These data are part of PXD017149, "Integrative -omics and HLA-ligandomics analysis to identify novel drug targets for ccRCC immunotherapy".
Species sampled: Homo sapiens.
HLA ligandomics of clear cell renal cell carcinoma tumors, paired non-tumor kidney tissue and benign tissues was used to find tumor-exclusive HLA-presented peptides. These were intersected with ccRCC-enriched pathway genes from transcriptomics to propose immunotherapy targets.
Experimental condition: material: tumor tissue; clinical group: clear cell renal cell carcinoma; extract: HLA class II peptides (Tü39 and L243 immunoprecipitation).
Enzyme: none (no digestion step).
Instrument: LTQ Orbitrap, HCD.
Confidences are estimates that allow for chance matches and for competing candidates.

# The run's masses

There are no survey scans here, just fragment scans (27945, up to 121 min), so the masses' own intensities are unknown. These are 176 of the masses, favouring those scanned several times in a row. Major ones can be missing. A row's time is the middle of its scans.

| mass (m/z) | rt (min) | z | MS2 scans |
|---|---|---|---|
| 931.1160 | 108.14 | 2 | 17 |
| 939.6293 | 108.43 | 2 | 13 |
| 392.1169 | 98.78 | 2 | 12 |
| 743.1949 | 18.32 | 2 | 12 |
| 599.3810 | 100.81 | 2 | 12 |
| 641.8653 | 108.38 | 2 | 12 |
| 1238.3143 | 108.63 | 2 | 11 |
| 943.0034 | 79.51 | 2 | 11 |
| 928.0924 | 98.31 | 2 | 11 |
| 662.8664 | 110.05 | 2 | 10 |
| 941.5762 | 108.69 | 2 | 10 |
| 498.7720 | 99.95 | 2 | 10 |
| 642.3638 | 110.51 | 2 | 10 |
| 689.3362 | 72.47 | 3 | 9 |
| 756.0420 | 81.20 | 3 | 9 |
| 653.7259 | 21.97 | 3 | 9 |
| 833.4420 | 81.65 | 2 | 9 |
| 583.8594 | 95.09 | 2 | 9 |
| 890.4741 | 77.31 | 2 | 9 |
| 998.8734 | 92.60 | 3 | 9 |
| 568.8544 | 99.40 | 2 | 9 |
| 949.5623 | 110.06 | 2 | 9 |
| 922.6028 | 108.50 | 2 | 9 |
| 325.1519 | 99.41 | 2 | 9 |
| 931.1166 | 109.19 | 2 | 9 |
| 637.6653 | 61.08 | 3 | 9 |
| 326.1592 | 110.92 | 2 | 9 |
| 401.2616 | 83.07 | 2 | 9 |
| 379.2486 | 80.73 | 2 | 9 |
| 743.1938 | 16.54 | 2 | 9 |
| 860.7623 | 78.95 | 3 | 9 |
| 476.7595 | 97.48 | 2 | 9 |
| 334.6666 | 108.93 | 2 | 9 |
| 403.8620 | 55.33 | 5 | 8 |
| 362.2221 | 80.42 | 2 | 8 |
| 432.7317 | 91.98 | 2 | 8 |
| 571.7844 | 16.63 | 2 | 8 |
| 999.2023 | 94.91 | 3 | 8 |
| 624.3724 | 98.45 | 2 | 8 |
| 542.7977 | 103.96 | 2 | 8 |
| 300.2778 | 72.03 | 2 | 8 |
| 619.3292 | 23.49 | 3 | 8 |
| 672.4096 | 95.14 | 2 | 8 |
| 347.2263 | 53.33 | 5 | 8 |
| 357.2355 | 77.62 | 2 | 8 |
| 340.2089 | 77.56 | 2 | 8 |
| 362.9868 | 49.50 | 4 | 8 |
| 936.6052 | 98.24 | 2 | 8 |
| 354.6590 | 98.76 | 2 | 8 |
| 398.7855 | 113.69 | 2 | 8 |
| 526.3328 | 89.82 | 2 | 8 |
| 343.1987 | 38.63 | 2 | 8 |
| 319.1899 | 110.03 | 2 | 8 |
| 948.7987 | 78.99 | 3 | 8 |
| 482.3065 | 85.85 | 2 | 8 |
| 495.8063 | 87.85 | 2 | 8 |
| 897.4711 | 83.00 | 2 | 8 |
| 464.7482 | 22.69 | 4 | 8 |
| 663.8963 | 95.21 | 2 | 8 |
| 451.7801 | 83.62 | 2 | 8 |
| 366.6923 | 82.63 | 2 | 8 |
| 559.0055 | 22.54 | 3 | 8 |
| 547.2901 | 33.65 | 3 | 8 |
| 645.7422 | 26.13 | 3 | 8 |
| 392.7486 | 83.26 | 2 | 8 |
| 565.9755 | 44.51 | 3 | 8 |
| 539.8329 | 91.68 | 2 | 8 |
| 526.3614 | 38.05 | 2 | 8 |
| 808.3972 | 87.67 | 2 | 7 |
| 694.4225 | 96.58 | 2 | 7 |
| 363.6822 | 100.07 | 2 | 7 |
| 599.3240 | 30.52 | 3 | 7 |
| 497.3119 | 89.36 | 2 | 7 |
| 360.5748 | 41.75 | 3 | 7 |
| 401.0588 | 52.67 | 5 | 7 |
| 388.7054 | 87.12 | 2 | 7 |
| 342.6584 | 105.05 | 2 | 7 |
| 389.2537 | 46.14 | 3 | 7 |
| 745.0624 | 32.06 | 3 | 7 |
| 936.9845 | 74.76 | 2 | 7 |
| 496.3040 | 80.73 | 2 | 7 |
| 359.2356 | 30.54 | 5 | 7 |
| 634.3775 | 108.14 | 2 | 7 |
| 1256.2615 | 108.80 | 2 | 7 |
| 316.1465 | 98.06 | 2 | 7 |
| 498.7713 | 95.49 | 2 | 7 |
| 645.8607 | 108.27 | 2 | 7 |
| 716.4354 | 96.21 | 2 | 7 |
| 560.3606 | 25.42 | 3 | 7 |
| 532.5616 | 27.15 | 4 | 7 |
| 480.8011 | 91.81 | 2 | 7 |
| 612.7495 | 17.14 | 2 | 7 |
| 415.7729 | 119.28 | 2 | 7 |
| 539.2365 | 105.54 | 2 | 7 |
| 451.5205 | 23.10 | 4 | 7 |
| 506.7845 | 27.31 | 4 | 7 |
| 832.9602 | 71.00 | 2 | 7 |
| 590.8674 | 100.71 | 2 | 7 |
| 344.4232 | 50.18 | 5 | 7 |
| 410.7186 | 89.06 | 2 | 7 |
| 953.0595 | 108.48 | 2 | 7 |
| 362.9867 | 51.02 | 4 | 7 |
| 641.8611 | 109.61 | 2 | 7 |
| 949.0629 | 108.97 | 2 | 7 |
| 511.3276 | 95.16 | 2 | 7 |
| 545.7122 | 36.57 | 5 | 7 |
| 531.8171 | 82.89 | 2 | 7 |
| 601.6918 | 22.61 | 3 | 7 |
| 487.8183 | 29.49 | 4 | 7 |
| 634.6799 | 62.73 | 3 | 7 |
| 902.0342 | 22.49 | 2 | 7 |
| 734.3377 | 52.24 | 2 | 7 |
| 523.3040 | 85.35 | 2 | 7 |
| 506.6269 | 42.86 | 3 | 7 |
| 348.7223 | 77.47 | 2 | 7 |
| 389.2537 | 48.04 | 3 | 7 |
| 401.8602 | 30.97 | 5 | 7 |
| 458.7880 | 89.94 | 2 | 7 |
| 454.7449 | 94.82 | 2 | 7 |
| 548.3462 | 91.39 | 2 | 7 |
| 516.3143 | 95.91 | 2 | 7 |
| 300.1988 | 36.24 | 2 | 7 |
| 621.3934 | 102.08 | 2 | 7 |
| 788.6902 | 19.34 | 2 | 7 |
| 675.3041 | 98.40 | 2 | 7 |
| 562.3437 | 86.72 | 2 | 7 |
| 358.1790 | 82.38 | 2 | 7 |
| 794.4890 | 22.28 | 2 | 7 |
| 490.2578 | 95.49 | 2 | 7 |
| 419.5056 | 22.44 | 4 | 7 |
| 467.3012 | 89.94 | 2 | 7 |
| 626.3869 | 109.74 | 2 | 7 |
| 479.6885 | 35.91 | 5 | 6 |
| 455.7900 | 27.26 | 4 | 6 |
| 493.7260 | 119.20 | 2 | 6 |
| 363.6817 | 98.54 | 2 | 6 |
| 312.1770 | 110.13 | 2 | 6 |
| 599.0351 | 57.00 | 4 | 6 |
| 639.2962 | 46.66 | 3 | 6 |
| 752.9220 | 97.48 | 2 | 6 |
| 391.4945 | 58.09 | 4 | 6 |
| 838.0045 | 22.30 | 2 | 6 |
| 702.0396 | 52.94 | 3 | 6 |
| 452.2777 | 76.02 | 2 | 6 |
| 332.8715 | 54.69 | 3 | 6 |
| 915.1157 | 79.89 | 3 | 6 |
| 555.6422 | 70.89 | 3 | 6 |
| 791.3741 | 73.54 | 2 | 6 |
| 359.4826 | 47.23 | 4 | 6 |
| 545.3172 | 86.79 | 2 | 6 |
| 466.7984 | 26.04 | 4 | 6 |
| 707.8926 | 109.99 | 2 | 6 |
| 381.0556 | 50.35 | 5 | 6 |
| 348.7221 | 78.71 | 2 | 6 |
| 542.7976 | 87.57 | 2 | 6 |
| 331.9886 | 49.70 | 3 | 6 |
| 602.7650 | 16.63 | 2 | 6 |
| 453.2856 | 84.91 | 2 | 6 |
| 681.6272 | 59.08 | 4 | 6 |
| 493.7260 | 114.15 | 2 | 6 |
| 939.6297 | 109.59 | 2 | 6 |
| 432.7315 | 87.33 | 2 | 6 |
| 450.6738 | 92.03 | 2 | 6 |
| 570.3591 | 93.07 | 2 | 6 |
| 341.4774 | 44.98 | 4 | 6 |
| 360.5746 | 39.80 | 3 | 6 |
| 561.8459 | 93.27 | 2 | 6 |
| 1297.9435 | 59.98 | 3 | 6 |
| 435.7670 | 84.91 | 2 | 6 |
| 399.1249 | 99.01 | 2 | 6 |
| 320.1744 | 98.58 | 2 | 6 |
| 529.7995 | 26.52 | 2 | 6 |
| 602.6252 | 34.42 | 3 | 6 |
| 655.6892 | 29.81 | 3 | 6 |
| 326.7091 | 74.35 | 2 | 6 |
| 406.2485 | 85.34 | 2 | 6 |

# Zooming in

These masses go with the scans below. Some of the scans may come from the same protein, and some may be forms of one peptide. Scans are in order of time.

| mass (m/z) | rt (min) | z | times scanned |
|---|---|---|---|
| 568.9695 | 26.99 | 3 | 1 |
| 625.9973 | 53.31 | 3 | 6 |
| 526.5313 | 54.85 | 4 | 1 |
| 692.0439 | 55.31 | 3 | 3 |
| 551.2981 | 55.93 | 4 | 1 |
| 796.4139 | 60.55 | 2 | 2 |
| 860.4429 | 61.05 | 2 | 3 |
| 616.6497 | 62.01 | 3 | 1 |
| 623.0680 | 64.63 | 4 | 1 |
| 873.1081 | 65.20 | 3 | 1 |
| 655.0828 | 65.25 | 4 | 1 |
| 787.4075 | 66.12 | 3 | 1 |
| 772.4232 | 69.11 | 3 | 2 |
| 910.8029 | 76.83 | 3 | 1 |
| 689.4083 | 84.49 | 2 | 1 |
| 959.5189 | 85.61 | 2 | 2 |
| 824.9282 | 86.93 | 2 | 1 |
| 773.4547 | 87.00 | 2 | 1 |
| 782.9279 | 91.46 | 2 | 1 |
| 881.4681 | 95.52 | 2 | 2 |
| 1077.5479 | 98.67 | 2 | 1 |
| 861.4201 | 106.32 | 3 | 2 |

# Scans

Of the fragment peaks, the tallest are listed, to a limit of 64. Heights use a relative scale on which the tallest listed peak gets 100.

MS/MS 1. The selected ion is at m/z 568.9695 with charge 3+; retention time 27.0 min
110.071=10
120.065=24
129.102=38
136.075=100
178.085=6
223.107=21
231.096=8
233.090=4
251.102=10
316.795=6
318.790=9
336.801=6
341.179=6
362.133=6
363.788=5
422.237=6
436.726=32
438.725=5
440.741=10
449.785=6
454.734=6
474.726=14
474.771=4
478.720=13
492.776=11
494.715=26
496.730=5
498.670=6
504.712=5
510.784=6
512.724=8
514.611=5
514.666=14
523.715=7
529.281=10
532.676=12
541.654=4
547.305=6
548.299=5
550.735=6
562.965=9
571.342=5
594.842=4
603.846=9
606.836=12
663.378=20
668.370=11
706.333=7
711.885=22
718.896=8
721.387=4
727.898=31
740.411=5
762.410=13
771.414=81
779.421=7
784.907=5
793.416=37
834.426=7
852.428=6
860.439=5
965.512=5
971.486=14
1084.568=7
Assignments: y1 120.065 | y6 706.333 | y7 834.426 | y8 971.486 | y9 1084.568 | y10^2 606.836 | y11^2 663.378 | y12^2 727.898 | y13^2 771.414 | y13^3 514.611 | b2 251.102 | b13^2 793.416 | y2-18 231.096 | y12-18^2 718.896 | y13-18^2 762.410 | b2-18 233.090 | b3-18 362.133 | b13-17^2 784.907 | a2 223.107 | p-18^3 562.965 | immonium H 110.071 | immonium Y 136.075
Peptide: YSEIKIHKRETAET
ID confidence: near certain, 99%
Close rivals: none close

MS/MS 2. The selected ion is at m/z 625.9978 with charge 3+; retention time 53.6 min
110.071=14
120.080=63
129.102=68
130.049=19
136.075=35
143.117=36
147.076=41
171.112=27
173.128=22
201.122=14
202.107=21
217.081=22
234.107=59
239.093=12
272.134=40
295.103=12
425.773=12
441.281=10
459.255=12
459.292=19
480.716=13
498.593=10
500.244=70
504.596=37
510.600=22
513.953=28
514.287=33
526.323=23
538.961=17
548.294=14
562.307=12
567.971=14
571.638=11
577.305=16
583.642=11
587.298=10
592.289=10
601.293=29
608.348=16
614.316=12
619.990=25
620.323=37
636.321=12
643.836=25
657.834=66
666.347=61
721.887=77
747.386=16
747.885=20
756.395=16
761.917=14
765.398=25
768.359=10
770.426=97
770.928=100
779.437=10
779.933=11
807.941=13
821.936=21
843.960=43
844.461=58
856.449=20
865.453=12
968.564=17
Assignments: y1 147.076 | y2 234.107 | b2 272.134 | b8^2 500.244 | b10^2 601.293 | b11^2 657.834 | b12^2 721.887 | b13^2 765.398 | b14^2 821.936 | b15^2 865.453 | y1-17 130.049 | y2-17 217.081 | b6-17 768.359 | b10-18^2 592.289 | b13-18^2 756.395 | b15-18^2 856.449 | p-18^3 619.990 | p-17^3 620.323
Peptide: RDRDLEVDTTLKSLSQ
ID confidence: near certain, 99%
Close rivals: none close

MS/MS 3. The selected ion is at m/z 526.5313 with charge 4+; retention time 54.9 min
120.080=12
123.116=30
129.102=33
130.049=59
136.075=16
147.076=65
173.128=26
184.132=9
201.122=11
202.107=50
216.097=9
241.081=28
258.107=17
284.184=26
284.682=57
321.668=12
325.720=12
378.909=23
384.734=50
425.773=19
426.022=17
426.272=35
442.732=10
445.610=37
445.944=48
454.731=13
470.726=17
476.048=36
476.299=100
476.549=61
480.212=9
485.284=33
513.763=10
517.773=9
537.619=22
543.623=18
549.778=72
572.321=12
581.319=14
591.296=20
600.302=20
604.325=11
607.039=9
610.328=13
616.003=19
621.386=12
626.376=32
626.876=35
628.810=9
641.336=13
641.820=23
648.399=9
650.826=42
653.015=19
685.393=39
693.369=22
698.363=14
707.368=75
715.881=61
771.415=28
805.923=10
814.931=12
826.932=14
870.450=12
Assignments: y1 147.076 | y11^2 610.328 | b5^2 321.668 | b7^2 442.732 | b9^2 549.778 | b10^2 600.302 | b11^2 650.826 | b12^2 707.368 | b13^2 771.415 | b14^2 814.931 | b14^3 543.623 | b15^3 581.319 | b17^3 653.015 | y1-17 130.049 | y2-17 258.107 | b2-17^2 120.080 | b10-18^2 591.296 | b11-18^2 641.820 | b12-18^2 698.363 | b14-18^2 805.923
Peptide: VRDRDLEVDTTLKSLSQQ
ID confidence: near certain, 99%
Close rivals: none close

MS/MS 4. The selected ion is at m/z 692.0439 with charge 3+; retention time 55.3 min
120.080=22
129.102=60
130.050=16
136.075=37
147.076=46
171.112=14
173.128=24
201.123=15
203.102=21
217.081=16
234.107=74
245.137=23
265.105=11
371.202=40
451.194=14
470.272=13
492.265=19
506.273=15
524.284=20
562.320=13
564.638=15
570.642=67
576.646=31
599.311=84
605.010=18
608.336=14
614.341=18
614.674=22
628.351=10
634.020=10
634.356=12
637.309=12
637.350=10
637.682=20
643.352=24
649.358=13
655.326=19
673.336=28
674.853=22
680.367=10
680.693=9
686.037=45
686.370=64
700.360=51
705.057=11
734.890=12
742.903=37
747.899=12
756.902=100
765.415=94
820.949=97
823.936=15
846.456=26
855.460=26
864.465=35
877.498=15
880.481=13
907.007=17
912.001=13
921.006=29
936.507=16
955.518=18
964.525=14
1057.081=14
Compared with scan 2, this peptide measures about 198.14 Da heavier. Recurring here: that scan's y1 and y2. Shifted by that mass, divided by the ion's charge: scan 2's b2 to 470.272 (b4 here), b8^2 to 599.311 (b10^2 here), b10^2 to 700.360 (b12^2 here), b11^2 to 756.902 (b13^2 here), b12^2 to 820.949 (b14^2 here).
Assignments: y1 147.076 | y2 234.107 | y5 562.320 | y8 877.498 | b4 470.272 | b6^2 371.202 | b8^2 492.265 | b10^2 599.311 | b12^2 700.360 | b13^2 756.902 | b14^2 820.949 | b15^2 864.465 | b16^2 921.006 | b17^2 964.525 | y1-17 130.050 | y2-17 217.081 | b13-18^2 747.899 | b15-18^2 855.460 | b16-18^2 912.001 | b17-18^2 955.518 | p-18^3 686.037 | p-17^3 686.370 | int. SL-28 173.128 | int. SL 201.123 | int. TT 203.102
Peptide: VVRDRDLEVDTTLKSLSQ
ID confidence: near certain, 99%
Close rivals: none close

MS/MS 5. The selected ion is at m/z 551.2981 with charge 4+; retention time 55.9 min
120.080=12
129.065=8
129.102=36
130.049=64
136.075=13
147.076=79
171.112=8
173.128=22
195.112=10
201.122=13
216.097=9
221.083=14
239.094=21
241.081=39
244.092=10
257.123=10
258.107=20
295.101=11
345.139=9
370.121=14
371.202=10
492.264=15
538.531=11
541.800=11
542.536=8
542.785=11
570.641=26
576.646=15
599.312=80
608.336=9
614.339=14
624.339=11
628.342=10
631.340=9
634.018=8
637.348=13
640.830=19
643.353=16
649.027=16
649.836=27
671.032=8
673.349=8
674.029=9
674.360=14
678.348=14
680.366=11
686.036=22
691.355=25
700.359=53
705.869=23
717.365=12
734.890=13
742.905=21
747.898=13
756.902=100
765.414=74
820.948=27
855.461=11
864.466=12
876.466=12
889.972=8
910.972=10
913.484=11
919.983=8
Compared with scan 3, this peptide measures about 99.07 Da heavier. Recurring here: scan 3's y1. Shifted by that mass, divided by the ion's charge: scan 3's b5^2 to 371.202 (b6^2 here), b7^2 to 492.264 (b8^2 here), b9^2 to 599.312 (b10^2 here), b10^2 to 649.836 (b11^2 here), b11^2 to 700.359 (b12^2 here).
Assignments: y1 147.076 | b6^2 371.202 | b8^2 492.264 | b9^2 541.800 | b10^2 599.312 | b11^2 649.836 | b12^2 700.359 | b13^2 756.902 | b14^2 820.948 | b15^2 864.466 | b15^3 576.646 | b16^3 614.339 | b17^3 643.353 | b18^3 686.036 | y1-18 129.065 | y1-17 130.049 | y2-18 257.123 | y2-17 258.107 | y3-17 345.139 | y6-17 673.349 | b11-18^2 640.830 | b12-18^2 691.355 | b13-18^2 747.898 | b15-18^2 855.461 | int. SL-28 173.128 | int. SL 201.122 | int. SQ 216.097
Peptide: VVRDRDLEVDTTLKSLSQQ
ID confidence: near certain, 99%
Close rivals: none close

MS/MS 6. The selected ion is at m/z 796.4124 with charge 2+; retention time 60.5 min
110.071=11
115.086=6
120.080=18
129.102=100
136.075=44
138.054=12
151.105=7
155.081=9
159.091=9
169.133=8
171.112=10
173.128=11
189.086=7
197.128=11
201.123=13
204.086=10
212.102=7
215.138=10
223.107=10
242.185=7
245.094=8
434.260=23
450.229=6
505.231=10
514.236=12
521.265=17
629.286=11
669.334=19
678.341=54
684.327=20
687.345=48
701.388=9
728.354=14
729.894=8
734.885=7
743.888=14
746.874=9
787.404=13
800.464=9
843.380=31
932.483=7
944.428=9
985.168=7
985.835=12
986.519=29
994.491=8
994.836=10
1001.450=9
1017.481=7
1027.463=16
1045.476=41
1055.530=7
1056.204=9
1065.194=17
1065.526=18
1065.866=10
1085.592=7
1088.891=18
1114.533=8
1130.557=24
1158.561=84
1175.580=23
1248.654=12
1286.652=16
Assignments: y4 434.260 | b5 629.286 | b6 728.354 | b7 843.380 | b8 944.428 | b9 1045.476 | b10 1158.561 | b11 1286.652 | b12^2 687.345 | b13^2 743.888 | y2-18 201.123 | y13-18^2 729.894 | b9-18 1027.463 | b9-18^2 514.236 | b12-18^2 678.341 | b13-18^2 734.885 | a9 1017.481 | a10 1130.557 | p-18^2 787.404
Peptide: DRDLEVDTTLKSLS
ID confidence: near certain, 99%
Close rivals: none close

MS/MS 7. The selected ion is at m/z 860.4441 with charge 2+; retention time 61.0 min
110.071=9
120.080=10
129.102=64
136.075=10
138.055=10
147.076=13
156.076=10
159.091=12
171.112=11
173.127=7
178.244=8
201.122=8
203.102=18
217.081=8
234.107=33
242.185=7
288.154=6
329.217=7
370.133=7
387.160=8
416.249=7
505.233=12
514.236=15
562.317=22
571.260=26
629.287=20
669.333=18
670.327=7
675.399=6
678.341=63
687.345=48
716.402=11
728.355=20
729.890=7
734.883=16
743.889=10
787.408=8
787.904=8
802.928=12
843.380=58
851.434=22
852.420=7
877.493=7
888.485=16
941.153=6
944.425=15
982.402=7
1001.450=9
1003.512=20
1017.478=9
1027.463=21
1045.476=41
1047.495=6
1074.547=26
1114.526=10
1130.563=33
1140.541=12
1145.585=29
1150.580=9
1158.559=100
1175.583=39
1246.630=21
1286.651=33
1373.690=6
Compared with scan 6, this peptide measures about 128.06 Da heavier. Shared peaks include that scan's b6, b7, b8, b9, b10, b11, b12^2 and b13^2. Moved by the same mass: that scan's y4 to 562.317 (y5 here).
Assignments: y1 147.076 | y2 234.107 | y5 562.317 | y6 675.399 | y8 877.493 | y14^2 802.928 | b3 387.160 | b5 629.287 | b6 728.355 | b7 843.380 | b8 944.425 | b9 1045.476 | b10 1158.559 | b11 1286.651 | b12 1373.690 | b12^2 687.345 | b13^2 743.889 | b14^2 787.408 | y2-17 217.081 | b3-17 370.133 | b9-18 1027.463 | b9-18^2 514.236 | b10-18 1140.541 | b12-18^2 678.341 | b13-18^2 734.883 | a9 1017.478 | a10 1130.563 | p-18^2 851.434 | int. SL-28 173.127 | int. SL 201.122 | int. TT 203.102 | int. LK 242.185 | int. SLS 288.154 | int. LKS 329.217 | int. KSLS 416.249 | b14^2 M+1 787.904
Peptide: DRDLEVDTTLKSLSQ
ID confidence: near certain, 99%
Close rivals: none close

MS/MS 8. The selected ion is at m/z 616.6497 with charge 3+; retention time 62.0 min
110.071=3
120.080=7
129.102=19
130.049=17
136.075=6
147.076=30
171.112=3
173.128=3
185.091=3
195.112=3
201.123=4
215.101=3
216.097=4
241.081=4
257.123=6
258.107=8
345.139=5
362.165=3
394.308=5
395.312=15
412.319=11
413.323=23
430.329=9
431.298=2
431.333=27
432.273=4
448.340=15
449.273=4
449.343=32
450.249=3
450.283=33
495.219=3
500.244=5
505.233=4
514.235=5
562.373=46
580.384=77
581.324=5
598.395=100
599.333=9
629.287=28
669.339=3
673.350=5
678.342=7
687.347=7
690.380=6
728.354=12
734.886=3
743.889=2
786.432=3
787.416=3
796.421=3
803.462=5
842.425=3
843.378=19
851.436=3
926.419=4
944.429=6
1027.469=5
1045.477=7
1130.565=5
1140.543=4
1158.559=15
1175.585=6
Against scan 7, the neutral mass is about 128.05 Da heavier. Shared peaks include that scan's b6, b7, b8, b9, b10, b12^2, b13^2 and y1. Shifted by that mass, divided by the ion's charge: that scan's b14^2 to 851.436 (b15^2 here), y2 to 362.165 (y3 here), y5 to 690.380 (y6 here), y6 to 803.462 (y7 here).
Assignments: y1 147.076 | y3 362.165 | y6 690.380 | y7 803.462 | b4 500.244 | b5 629.287 | b6 728.354 | b7 843.378 | b8 944.429 | b9 1045.477 | b10 1158.559 | b12^2 687.347 | b13^2 743.889 | b15^2 851.436 | y1-17 130.049 | y2-18 257.123 | y2-17 258.107 | y3-17 345.139 | y6-17 673.350 | y7-17 786.432 | b8-18 926.419 | b9-18 1027.469 | b9-18^2 514.235 | b10-18 1140.543 | b12-18^2 678.342 | b13-18^2 734.886 | b15-18^2 842.425 | a10 1130.565
Peptide: DRDLEVDTTLKSLSQQ
ID confidence: near certain, 99%
Close rivals: none close

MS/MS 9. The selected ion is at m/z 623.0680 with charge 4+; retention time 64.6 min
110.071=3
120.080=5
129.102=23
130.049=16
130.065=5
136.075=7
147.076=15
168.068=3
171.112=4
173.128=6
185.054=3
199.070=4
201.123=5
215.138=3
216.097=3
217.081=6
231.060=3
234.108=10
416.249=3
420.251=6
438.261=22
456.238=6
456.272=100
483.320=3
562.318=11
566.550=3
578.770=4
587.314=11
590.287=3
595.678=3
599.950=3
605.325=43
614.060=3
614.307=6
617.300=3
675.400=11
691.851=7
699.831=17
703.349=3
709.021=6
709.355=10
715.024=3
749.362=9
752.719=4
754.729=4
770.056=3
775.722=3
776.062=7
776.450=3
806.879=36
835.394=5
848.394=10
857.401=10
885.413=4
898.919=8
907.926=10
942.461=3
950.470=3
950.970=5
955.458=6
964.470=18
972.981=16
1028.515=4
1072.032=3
Against scan 4, this peptide measures about 415.13 Da heavier. The peaks in common include scan 4's y1, y2 and y5. Moved by the same mass, divided by the ion's charge: scan 4's b6^2 to 578.770 (b10^2 here), b8^2 to 699.831 (b12^2 here), b10^2 to 806.879 (b14^2 here), b12^2 to 907.926 (b16^2 here), b13^2 to 964.470 (b17^2 here).
Assignments: y1 147.076 | y2 234.108 | y5 562.318 | y6 675.400 | y7 776.450 | b2 231.060 | b10^2 578.770 | b12^2 699.831 | b13^2 749.362 | b14^2 806.879 | b15^2 857.401 | b16^2 907.926 | b17^2 964.470 | b18^2 1028.515 | b19^2 1072.032 | b19^3 715.024 | b20^3 752.719 | y1-17 130.049 | y2-18 216.097 | y2-17 217.081 | b15-18^2 848.394 | b16-18^2 898.919 | b17-18^2 955.458 | int. KSLS 416.249
Peptide: DDANVVRDRDLEVDTTLKSLSQ
ID confidence: near certain, 99%
Close rivals: none close

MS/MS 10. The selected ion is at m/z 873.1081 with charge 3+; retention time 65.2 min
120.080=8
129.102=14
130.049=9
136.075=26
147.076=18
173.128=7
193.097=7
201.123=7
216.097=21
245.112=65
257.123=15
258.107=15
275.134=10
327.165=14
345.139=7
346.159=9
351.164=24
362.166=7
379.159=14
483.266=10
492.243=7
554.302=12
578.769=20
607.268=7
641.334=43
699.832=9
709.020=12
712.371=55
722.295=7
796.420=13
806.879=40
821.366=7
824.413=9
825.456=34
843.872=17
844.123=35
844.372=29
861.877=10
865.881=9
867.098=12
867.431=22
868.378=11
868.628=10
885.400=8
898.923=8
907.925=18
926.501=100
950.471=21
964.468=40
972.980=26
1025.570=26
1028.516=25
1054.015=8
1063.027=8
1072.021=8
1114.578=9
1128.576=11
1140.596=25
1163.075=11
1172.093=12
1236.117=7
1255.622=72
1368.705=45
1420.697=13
Relative to scan 9, this peptide measures about 128.06 Da heavier. The peaks in common include scan 9's b10^2, b12^2, b14^2, b16^2, b17^2, b18^2 and y1. Moved by the same mass: scan 9's y2 to 362.166 (y3 here).
Assignments: y1 147.076 | y2 275.134 | y3 362.166 | y21^3 796.420 | b8 885.400 | b10^2 578.769 | b12^2 699.832 | b14^2 806.879 | b16^2 907.925 | b17^2 964.468 | b18^2 1028.516 | b20^2 1128.576 | b21^2 1172.093 | b22^2 1236.117 | y1-17 130.049 | y2-18 257.123 | y2-17 258.107 | y3-17 345.139 | b8-17 868.378 | b16-18^2 898.923 | b19-18^2 1063.027 | b21-18^2 1163.075 | p-18^3 867.098 | p-17^3 867.431
Peptide: DDANVVRDRDLEVDTTLKSLSQQ
ID confidence: near certain, 99%
Close rivals: none close
Further peaks fit a co-eluting peptide: SAGYLDDVTLASARPGPG, 2+, precursor 873.94. Ions: b3 216.097 | y4 327.165 | b4 379.159 | y5 483.266 | b5 492.243 | y6 554.302 | b6 607.268 | y7 641.334 | y8 712.371 | b7 722.295 | b8 821.366 | y9 825.456 | y10 926.501 | y11 1025.570 | y12 1140.596 | y13 1255.622 | y14 1368.705 | b14 1420.697

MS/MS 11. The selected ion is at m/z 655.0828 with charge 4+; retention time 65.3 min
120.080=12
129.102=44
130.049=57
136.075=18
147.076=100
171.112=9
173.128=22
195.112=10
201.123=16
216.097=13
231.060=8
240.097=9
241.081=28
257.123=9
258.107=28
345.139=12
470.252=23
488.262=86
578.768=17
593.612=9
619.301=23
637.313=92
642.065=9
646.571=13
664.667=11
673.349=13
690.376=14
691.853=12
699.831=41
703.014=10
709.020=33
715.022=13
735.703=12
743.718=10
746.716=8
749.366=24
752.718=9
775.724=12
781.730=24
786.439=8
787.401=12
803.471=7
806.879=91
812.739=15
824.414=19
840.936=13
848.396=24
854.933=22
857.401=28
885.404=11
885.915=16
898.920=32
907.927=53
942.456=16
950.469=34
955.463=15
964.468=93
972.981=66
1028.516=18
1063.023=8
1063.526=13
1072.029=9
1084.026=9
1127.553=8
The same neutral mass as scan 10, at another charge and at about the same time. Shared peaks include scan 10's b8, b10^2, b12^2, b14^2, b16^2, b17^2, b18^2 and y1.
Assignments: y1 147.076 | y6 690.376 | b2 231.060 | b8 885.404 | b10^2 578.768 | b12^2 699.831 | b13^2 749.366 | b14^2 806.879 | b15^2 857.401 | b16^2 907.927 | b17^2 964.468 | b18^2 1028.516 | b19^2 1072.029 | b19^3 715.022 | b20^3 752.718 | b21^3 781.730 | b22^3 824.414 | y1-17 130.049 | y2-18 257.123 | y2-17 258.107 | y3-17 345.139 | y6-17 673.349 | y7-17 786.439 | b15-18^2 848.396 | b16-18^2 898.920 | b17-18^2 955.463 | b19-18^2 1063.023 | b19-17^2 1063.526 | int. SL-28 173.128 | int. SL 201.123 | int. SQ 216.097
Peptide: DDANVVRDRDLEVDTTLKSLSQQ
ID confidence: near certain, 99%
Close rivals: none close

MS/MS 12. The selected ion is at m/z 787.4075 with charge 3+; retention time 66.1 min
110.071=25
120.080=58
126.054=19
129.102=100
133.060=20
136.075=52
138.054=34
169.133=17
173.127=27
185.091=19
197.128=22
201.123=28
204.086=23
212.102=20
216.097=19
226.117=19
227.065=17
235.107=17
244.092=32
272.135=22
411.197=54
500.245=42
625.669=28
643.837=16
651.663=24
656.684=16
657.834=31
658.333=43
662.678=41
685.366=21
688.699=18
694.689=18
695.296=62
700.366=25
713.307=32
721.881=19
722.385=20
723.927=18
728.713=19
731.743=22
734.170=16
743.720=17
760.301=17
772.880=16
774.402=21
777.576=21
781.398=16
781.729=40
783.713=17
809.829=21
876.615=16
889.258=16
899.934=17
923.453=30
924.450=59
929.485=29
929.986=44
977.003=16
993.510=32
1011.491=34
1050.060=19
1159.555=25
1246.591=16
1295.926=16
Against scan 2, this peptide measures about 484.23 Da heavier. Shared peaks include that scan's b2, b8^2, b11^2 and b12^2.
Assignments: y1 133.060 | b2 272.135 | b8^2 500.245 | b11^2 657.834 | b12^2 721.881 | b16^2 929.485 | b17^2 993.510 | b18^2 1050.060 | y2-18 244.092 | p-18^3 781.398 | p-17^3 781.729 | b11^2 M+1 658.333 | b12^2 M+1 722.385 | b16^2 M+1 929.986
Peptide: RDRDLEVDTTLKSLSQQIEN
ID confidence: very likely, 90%
Close rivals: none close

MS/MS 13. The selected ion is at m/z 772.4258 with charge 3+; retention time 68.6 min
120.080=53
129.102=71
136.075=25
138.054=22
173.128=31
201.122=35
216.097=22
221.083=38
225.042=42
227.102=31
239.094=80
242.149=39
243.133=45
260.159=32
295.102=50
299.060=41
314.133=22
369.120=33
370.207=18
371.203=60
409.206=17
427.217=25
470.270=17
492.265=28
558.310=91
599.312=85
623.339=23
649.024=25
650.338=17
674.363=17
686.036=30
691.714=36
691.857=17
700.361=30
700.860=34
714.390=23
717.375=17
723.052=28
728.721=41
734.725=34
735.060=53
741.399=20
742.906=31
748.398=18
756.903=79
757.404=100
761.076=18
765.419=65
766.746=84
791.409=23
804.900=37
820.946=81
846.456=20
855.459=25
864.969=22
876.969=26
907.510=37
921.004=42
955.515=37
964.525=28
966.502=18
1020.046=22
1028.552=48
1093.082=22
Compared with scan 5, this peptide measures about 113.09 Da heavier. The peaks in common include that scan's b6^2, b8^2, b10^2, b12^2, b13^2 and b14^2. Moved by the same mass, divided by the ion's charge: scan 5's b15^2 to 921.004 (b16^2 here).
Assignments: y2 260.159 | b4 470.270 | b6 741.399 | b6^2 371.203 | b8^2 492.265 | b10^2 599.312 | b12^2 700.361 | b13^2 756.903 | b14^2 820.946 | b16^2 921.004 | b17^2 964.525 | b18^2 1028.552 | y2-18 242.149 | y2-17 243.133 | y3-18 370.207 | b8-17 966.502 | b15-18^2 855.459 | b17-18^2 955.515 | b18-17^2 1020.046 | p-17^3 766.746 | b12^2 M+1 700.860 | b13^2 M+1 757.404
Peptide: VVRDRDLEVDTTLKSLSQQI
ID confidence: near certain, 99%
Close rivals: none close

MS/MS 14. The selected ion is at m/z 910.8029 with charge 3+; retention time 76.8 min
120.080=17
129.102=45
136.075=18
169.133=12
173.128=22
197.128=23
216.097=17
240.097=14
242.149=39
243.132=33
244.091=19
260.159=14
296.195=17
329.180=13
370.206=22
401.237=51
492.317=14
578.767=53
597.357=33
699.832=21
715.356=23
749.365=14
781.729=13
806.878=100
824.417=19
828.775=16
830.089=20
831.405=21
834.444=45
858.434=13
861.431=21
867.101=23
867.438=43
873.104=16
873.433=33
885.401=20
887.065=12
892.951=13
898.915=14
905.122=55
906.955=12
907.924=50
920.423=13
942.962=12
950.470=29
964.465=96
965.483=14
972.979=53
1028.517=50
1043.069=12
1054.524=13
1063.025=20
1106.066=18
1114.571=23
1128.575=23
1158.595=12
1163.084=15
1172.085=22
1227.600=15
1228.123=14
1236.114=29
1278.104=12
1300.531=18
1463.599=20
Against scan 10, this peptide measures about 113.08 Da heavier. Shared peaks include that scan's b12^2, b14^2, b16^2, b17^2, b18^2, b20^2, b21^2 and b22^2. Shifted by that mass: that scan's y1 to 260.159 (y2 here).
Assignments: y2 260.159 | b8 885.401 | b10^2 578.767 | b12^2 699.832 | b13^2 749.365 | b14^2 806.878 | b16^2 907.924 | b17^2 964.465 | b18^2 1028.517 | b20^2 1128.575 | b21^2 1172.085 | b22^2 1236.114 | y2-18 242.149 | y2-17 243.132 | y3-18 370.206 | b16-18^2 898.915 | b19-18^2 1063.025 | b21-18^2 1163.084 | b22-17^2 1227.600 | p-17^3 905.122 | int. LSQ 329.180
Peptide: DDANVVRDRDLEVDTTLKSLSQQI
ID confidence: very likely, 90%
Close rivals: none close

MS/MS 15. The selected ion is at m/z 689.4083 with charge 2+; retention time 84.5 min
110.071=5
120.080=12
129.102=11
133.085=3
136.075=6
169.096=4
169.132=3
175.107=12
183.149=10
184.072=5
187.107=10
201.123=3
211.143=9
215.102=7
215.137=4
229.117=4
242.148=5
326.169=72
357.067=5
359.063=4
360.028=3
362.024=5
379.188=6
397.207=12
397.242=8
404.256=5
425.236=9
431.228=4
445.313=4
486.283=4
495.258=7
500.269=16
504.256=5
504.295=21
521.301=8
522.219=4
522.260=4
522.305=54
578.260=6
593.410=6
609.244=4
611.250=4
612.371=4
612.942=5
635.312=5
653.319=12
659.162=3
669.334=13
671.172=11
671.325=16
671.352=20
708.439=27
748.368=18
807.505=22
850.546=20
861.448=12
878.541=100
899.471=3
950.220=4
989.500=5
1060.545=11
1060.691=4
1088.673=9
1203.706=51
Assignments: y2 175.107 | y5 500.269 | b5 593.410 | b6 708.439 | b7 807.505 | b7^2 404.256 | b8 878.541 | b10 1088.673 | b11 1203.706 | a8 850.546 | int. PLD 326.169 | int. APLD 397.207 | int. PLDV 425.236
Peptide: RLPIIDVAPLDVG
ID confidence: near certain, 99%
Close rivals: none close

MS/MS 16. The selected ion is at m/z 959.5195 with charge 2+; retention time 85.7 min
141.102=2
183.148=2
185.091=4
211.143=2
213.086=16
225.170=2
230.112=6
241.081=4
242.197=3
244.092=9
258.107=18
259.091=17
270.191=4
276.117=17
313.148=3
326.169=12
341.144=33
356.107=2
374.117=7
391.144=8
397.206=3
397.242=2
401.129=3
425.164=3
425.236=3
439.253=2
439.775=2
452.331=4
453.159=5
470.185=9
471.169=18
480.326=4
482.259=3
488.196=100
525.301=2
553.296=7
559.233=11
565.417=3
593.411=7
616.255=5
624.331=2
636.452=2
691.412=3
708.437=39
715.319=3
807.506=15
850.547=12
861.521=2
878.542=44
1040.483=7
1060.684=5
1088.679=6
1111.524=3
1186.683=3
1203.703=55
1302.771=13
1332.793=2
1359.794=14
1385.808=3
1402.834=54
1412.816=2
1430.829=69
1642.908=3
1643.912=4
Against scan 15, the neutral mass is about 540.22 Da heavier. The peaks in common include scan 15's b5, b6, b7, b8, b10 and b11. Shifted by that mass: that scan's y2 to 715.319 (y7 here), y5 to 1040.483 (y10 here).
Assignments: y2 276.117 | y3 391.144 | y4 488.196 | y5 559.233 | y6 616.255 | y7 715.319 | y10 1040.483 | y11 1111.524 | b2 270.191 | b4 480.326 | b5 593.411 | b6 708.437 | b7 807.506 | b8 878.542 | b10 1088.679 | b11 1203.703 | b12 1302.771 | b13 1359.794 | b14 1430.829 | b16 1642.908 | y2-18 258.107 | y2-17 259.091 | y3-17 374.117 | y4-18 470.185 | y4-17 471.169 | b6-17 691.412 | b8-17 861.521 | b11-17 1186.683 | b14-18 1412.816 | a2 242.197 | a4 452.331 | a5 565.417 | a8 850.547 | a10 1060.684 | a14 1402.834 | int. LP-28 183.148 | int. PD-28 185.091 | int. LP 211.143 | int. PD 213.086 | int. DQ 244.092 | int. PLD 326.169 | int. PDQ 341.144 | int. APLD 397.206 | int. PLDV 425.236 | int. PIID 439.253 | int. PLDVG 482.259 | int. PLDVGA 553.296 | b16 M+1 1643.912
Peptide: RLPIIDVAPLDVGAPDQE
ID confidence: near certain, 99%
Close rivals: none close

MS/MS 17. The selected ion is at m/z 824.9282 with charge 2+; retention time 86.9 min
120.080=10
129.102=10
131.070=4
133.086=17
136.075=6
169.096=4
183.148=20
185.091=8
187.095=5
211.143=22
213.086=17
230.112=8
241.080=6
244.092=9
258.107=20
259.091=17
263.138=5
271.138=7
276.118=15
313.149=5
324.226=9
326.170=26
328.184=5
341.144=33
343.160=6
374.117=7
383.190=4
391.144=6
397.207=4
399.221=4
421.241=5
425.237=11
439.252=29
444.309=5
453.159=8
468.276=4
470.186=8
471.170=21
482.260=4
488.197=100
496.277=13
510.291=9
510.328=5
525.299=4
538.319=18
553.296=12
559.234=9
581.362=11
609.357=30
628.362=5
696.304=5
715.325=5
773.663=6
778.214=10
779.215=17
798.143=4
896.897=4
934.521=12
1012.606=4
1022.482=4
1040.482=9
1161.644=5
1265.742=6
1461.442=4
Relative to scan 16, this peptide measures about 269.18 Da lighter. Recurring here: scan 16's y2, y3, y4, y5, y7 and y10. Moved by the same mass: that scan's b4 to 211.143 (b2 here), b5 to 324.226 (b3 here), b6 to 439.252 (b4 here), b7 to 538.319 (b5 here), b8 to 609.357 (b6 here).
Assignments: y2 276.118 | y3 391.144 | y4 488.197 | y5 559.234 | y7 715.325 | y10 1040.482 | b2 211.143 | b3 324.226 | b4 439.252 | b5 538.319 | b6 609.357 | b9 934.521 | b12 1161.644 | y2-18 258.107 | y2-17 259.091 | y3-17 374.117 | y4-18 470.186 | y4-17 471.170 | y10-18 1022.482 | b4-18 421.241 | a2 183.148 | a5 510.328 | a6 581.362 | int. AP 169.096 | int. PD-28 185.091 | int. PD 213.086 | int. DQ 244.092 | int. PLD 326.170 | int. IDV 328.184 | int. PDQ 341.144 | int. DVGA 343.160 | int. DVAP 383.190 | int. APLD 397.207 | int. IDVA 399.221 | int. PLDV 425.237 | int. PLDVG 482.260 | int. PLDVGA 553.296
Peptide: PIIDVAPLDVGAPDQE
ID confidence: near certain, 99%
Close rivals: none close

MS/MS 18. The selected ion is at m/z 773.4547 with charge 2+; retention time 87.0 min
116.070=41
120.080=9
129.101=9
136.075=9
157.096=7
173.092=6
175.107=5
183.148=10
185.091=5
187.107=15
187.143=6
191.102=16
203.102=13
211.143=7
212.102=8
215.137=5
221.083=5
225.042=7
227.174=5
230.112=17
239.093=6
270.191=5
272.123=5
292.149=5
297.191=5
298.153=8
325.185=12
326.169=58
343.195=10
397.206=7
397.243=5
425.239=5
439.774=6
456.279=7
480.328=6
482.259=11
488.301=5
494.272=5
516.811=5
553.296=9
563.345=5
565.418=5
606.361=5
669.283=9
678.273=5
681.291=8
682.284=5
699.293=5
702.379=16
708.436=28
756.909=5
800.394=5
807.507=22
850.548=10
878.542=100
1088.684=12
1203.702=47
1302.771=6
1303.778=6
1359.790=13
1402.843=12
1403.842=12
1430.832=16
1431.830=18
Relative to scan 15, the neutral mass is about 168.09 Da heavier. The peaks in common include scan 15's b6, b7, b8, b10 and b11. Shifted by that mass, divided by the ion's charge: that scan's b7^2 to 488.301 (b9^2 here), y2 to 343.195 (y4 here).
Assignments: y1 116.070 | y2 187.107 | y4 343.195 | b2 270.191 | b4 480.328 | b6 708.436 | b7 807.507 | b8 878.542 | b8^2 439.774 | b9^2 488.301 | b10 1088.684 | b11 1203.702 | b12 1302.771 | b13 1359.790 | b14 1430.832 | y4-18 325.185 | y6-18 553.296 | a8 850.548 | a14 1402.843 | int. VG-28 129.101 | int. VG 157.096 | int. LP-28 183.148 | int. LP 211.143 | int. II 227.174 | int. DVG 272.123 | int. PLD 326.169 | int. APLD 397.206 | int. PLDV 425.239 | int. PLDVG 482.259 | b12 M+1 1303.778 | a14 M+1 1403.842 | b14 M+1 1431.830
Peptide: RLPIIDVAPLDVGAP
ID confidence: near certain, 99%
Close rivals: none close

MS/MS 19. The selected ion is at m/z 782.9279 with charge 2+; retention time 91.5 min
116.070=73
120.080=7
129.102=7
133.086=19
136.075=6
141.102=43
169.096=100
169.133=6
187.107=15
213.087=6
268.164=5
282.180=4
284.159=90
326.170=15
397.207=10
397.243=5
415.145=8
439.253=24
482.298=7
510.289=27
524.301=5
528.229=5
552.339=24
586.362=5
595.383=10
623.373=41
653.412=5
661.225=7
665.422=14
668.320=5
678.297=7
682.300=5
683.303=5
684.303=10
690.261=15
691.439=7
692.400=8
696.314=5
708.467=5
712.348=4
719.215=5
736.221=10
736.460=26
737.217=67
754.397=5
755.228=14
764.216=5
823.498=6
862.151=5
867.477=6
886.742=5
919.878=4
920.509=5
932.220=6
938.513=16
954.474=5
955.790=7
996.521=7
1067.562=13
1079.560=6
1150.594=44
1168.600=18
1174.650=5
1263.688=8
Assignments: y1 116.070 | y2 187.107 | y3 284.159 | y4 397.243 | b2 169.096 | b3 268.164 | b4 397.207 | b5 510.289 | b6 623.373 | b7 736.460 | b8 823.498 | b9 938.513 | b10 1067.562 | b11 1168.600 | b9-18 920.509 | b11-18 1150.594 | b12-18 1263.688 | a2 141.102 | a5 482.298 | a6 595.383 | a7 708.467 | int. LPA 282.180 | int. PVE 326.170 | int. PVEL 439.253 | int. PVELI 552.339 | int. PVELIL 665.422
Peptide: APVELILSDETLPAP
ID confidence: near certain, 99%
Close rivals: none close

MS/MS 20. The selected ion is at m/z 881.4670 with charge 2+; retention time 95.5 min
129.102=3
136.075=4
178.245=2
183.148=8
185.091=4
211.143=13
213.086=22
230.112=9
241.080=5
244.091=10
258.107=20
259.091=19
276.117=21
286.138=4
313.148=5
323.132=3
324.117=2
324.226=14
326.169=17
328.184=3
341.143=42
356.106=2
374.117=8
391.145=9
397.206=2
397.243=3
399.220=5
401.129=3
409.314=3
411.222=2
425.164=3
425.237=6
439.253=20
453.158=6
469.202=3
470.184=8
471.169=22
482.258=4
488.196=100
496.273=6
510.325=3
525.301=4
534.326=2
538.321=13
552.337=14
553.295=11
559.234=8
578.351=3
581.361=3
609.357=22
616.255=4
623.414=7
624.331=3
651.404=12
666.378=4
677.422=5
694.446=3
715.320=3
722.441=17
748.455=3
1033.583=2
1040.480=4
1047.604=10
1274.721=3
Relative to scan 17, this peptide measures about 113.08 Da heavier. Shared peaks include scan 17's y2, y3, y4, y5, y7 and y10. Moved by the same mass: scan 17's b2 to 324.226 (b3 here), b4 to 552.337 (b5 here), b5 to 651.404 (b6 here), b6 to 722.441 (b7 here), b9 to 1047.604 (b10 here).
Assignments: y2 276.117 | y3 391.145 | y4 488.196 | y5 559.234 | y6 616.255 | y7 715.320 | y10 1040.480 | b2 211.143 | b3 324.226 | b5 552.337 | b6 651.404 | b7 722.441 | b10 1047.604 | b13 1274.721 | y2-18 258.107 | y2-17 259.091 | y3-17 374.117 | y4-18 470.184 | y4-17 471.169 | b5-18 534.326 | a2 183.148 | a7 694.446 | int. PD-28 185.091 | int. PD 213.086 | int. DQ 244.091 | int. DVA 286.138 | int. PLD 326.169 | int. IDV 328.184 | int. PDQ 341.143 | int. APLD 397.206 | int. IDVA 399.220 | int. PLDV 425.237 | int. PIID 439.253 | int. PLDVG 482.258 | int. PIIDV 538.321 | int. PLDVGA 553.295 | int. PIIDVA 609.357
Peptide: LPIIDVAPLDVGAPDQE
ID confidence: near certain, 99%
Close rivals: none close

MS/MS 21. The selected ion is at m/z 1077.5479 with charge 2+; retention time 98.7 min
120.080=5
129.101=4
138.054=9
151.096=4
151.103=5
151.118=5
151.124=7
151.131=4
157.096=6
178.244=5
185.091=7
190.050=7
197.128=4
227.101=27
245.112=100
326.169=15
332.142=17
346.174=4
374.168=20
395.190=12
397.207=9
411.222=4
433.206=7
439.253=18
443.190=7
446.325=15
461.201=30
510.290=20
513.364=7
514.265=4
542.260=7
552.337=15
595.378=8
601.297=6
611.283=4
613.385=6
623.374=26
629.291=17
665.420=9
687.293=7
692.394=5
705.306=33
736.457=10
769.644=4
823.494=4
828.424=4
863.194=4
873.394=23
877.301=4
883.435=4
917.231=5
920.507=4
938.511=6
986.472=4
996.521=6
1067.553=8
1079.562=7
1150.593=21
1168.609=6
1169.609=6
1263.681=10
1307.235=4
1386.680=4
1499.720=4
Relative to scan 19, this peptide measures about 589.24 Da heavier. The peaks in common include that scan's b4, b5, b6, b7, b8, b9, b10 and b11. Moved by the same mass: that scan's y1 to 705.306 (y6 here), y3 to 873.394 (y8 here), y4 to 986.472 (y9 here).
Assignments: y2 245.112 | y3 332.142 | y6 705.306 | y8 873.394 | y9 986.472 | b4 397.207 | b5 510.290 | b6 623.374 | b7 736.457 | b8 823.494 | b9 938.511 | b10 1067.553 | b11 1168.609 | y2-18 227.101 | y4-18 461.201 | y6-18 687.293 | b9-18 920.507 | b11-18 1150.593 | b12-18 1263.681 | a6 595.378 | int. SP-28 157.096 | int. SP 185.091 | int. PV 197.128 | int. PVE 326.169 | int. PEF 374.168 | int. PAPE 395.190 | int. PVEL 439.253 | int. PAPEF 542.260 | int. PVELI 552.337 | int. PAPEFS 629.291 | int. PVELIL 665.420 | immonium F 120.080 | b11 M+1 1169.609
Peptide: APVELILSDETLPAPEFSPE
ID confidence: near certain, 99%
Close rivals: none close

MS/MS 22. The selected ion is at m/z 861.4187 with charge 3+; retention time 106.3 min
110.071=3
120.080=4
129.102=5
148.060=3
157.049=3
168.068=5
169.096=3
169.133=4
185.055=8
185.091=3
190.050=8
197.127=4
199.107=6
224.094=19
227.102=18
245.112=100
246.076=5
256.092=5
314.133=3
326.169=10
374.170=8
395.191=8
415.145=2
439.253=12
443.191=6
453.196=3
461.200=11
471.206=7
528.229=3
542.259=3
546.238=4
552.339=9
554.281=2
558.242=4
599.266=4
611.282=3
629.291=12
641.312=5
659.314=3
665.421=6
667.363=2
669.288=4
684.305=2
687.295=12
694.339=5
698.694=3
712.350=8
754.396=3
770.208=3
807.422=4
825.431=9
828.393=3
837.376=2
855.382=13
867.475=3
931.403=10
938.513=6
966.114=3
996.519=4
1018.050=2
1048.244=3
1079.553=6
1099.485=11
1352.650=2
Assignments: y1 148.060 | y2 245.112 | y4 471.206 | y5 558.242 | y8 931.403 | y10 1099.485 | b6 599.266 | b7 712.350 | b8 825.431 | b9 938.513 | y2-18 227.102 | y4-18 453.196 | y6-18 687.295 | b2-18 185.055 | b3-18 256.092 | b7-18 694.339 | b8-18 807.422 | b13-18 1352.650 | int. AP 169.096 | int. PV-28 169.133 | int. SP 185.091 | int. PV 197.127 | int. SPE 314.133 | int. PVE 326.169 | int. PEF 374.170 | int. PAPE 395.191 | int. PVEL 439.253 | int. PEFS 461.200 | int. PAPEF 542.259 | int. PVELI 552.339 | int. PAPEFS 629.291 | int. PVELIL 665.421 | immonium F 120.080
Peptide: DSAPVELILSDETLPAPEFSPEPE
ID confidence: very likely, 90%
Close rivals: none close

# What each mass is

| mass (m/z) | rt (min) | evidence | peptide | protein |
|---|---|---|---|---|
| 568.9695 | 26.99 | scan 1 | YSEIKIHKRETAET | SIGLEC8 |
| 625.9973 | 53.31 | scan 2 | RDRDLEVDTTLKSLSQ | COL1A1 |
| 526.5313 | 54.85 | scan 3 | VRDRDLEVDTTLKSLSQQ | COL1A1 |
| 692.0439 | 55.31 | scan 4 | VVRDRDLEVDTTLKSLSQ | COL1A1 |
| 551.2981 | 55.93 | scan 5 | VVRDRDLEVDTTLKSLSQQ | COL1A1 |
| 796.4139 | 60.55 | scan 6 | DRDLEVDTTLKSLS | COL1A1 |
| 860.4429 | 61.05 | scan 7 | DRDLEVDTTLKSLSQ | COL1A1 |
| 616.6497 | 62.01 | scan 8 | DRDLEVDTTLKSLSQQ | COL1A1 |
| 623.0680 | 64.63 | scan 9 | DDANVVRDRDLEVDTTLKSLSQ | COL1A1 |
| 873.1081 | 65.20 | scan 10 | DDANVVRDRDLEVDTTLKSLSQQ | COL1A1 |
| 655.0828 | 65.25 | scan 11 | DDANVVRDRDLEVDTTLKSLSQQ | COL1A1 |
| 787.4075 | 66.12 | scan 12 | RDRDLEVDTTLKSLSQQIEN | COL1A1 |
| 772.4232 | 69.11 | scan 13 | VVRDRDLEVDTTLKSLSQQI | COL1A1 |
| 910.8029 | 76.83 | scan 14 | DDANVVRDRDLEVDTTLKSLSQQI | COL1A1 |
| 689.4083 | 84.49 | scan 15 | RLPIIDVAPLDVG | COL1A1 |
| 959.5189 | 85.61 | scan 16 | RLPIIDVAPLDVGAPDQE | COL1A1 |
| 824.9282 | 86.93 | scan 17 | PIIDVAPLDVGAPDQE | COL1A1 |
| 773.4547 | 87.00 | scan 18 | RLPIIDVAPLDVGAP | COL1A1 |
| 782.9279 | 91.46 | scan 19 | APVELILSDETLPAP | A1BG |
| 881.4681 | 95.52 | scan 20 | LPIIDVAPLDVGAPDQE | COL1A1 |
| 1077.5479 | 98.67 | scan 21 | APVELILSDETLPAPEFSPE | A1BG |
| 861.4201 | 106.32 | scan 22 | DSAPVELILSDETLPAPEFSPEPE | A1BG |

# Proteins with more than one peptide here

- Scans 2, 3, 4, 5, 6, 7, 8, 9, 10, 11, 12, 13, 14, 15, 16, 17, 18 and 20: 17 peptides of Collagen alpha-1(I) chain (COL1A1, P02452). These scans cover residues 1219-1244 and 1436-1453 of its 1464 residues.
- Scans 19, 21 and 22: 3 peptides of Alpha-1B-glycoprotein (A1BG, P04217). These scans cover residues 293-316 of its 495 residues.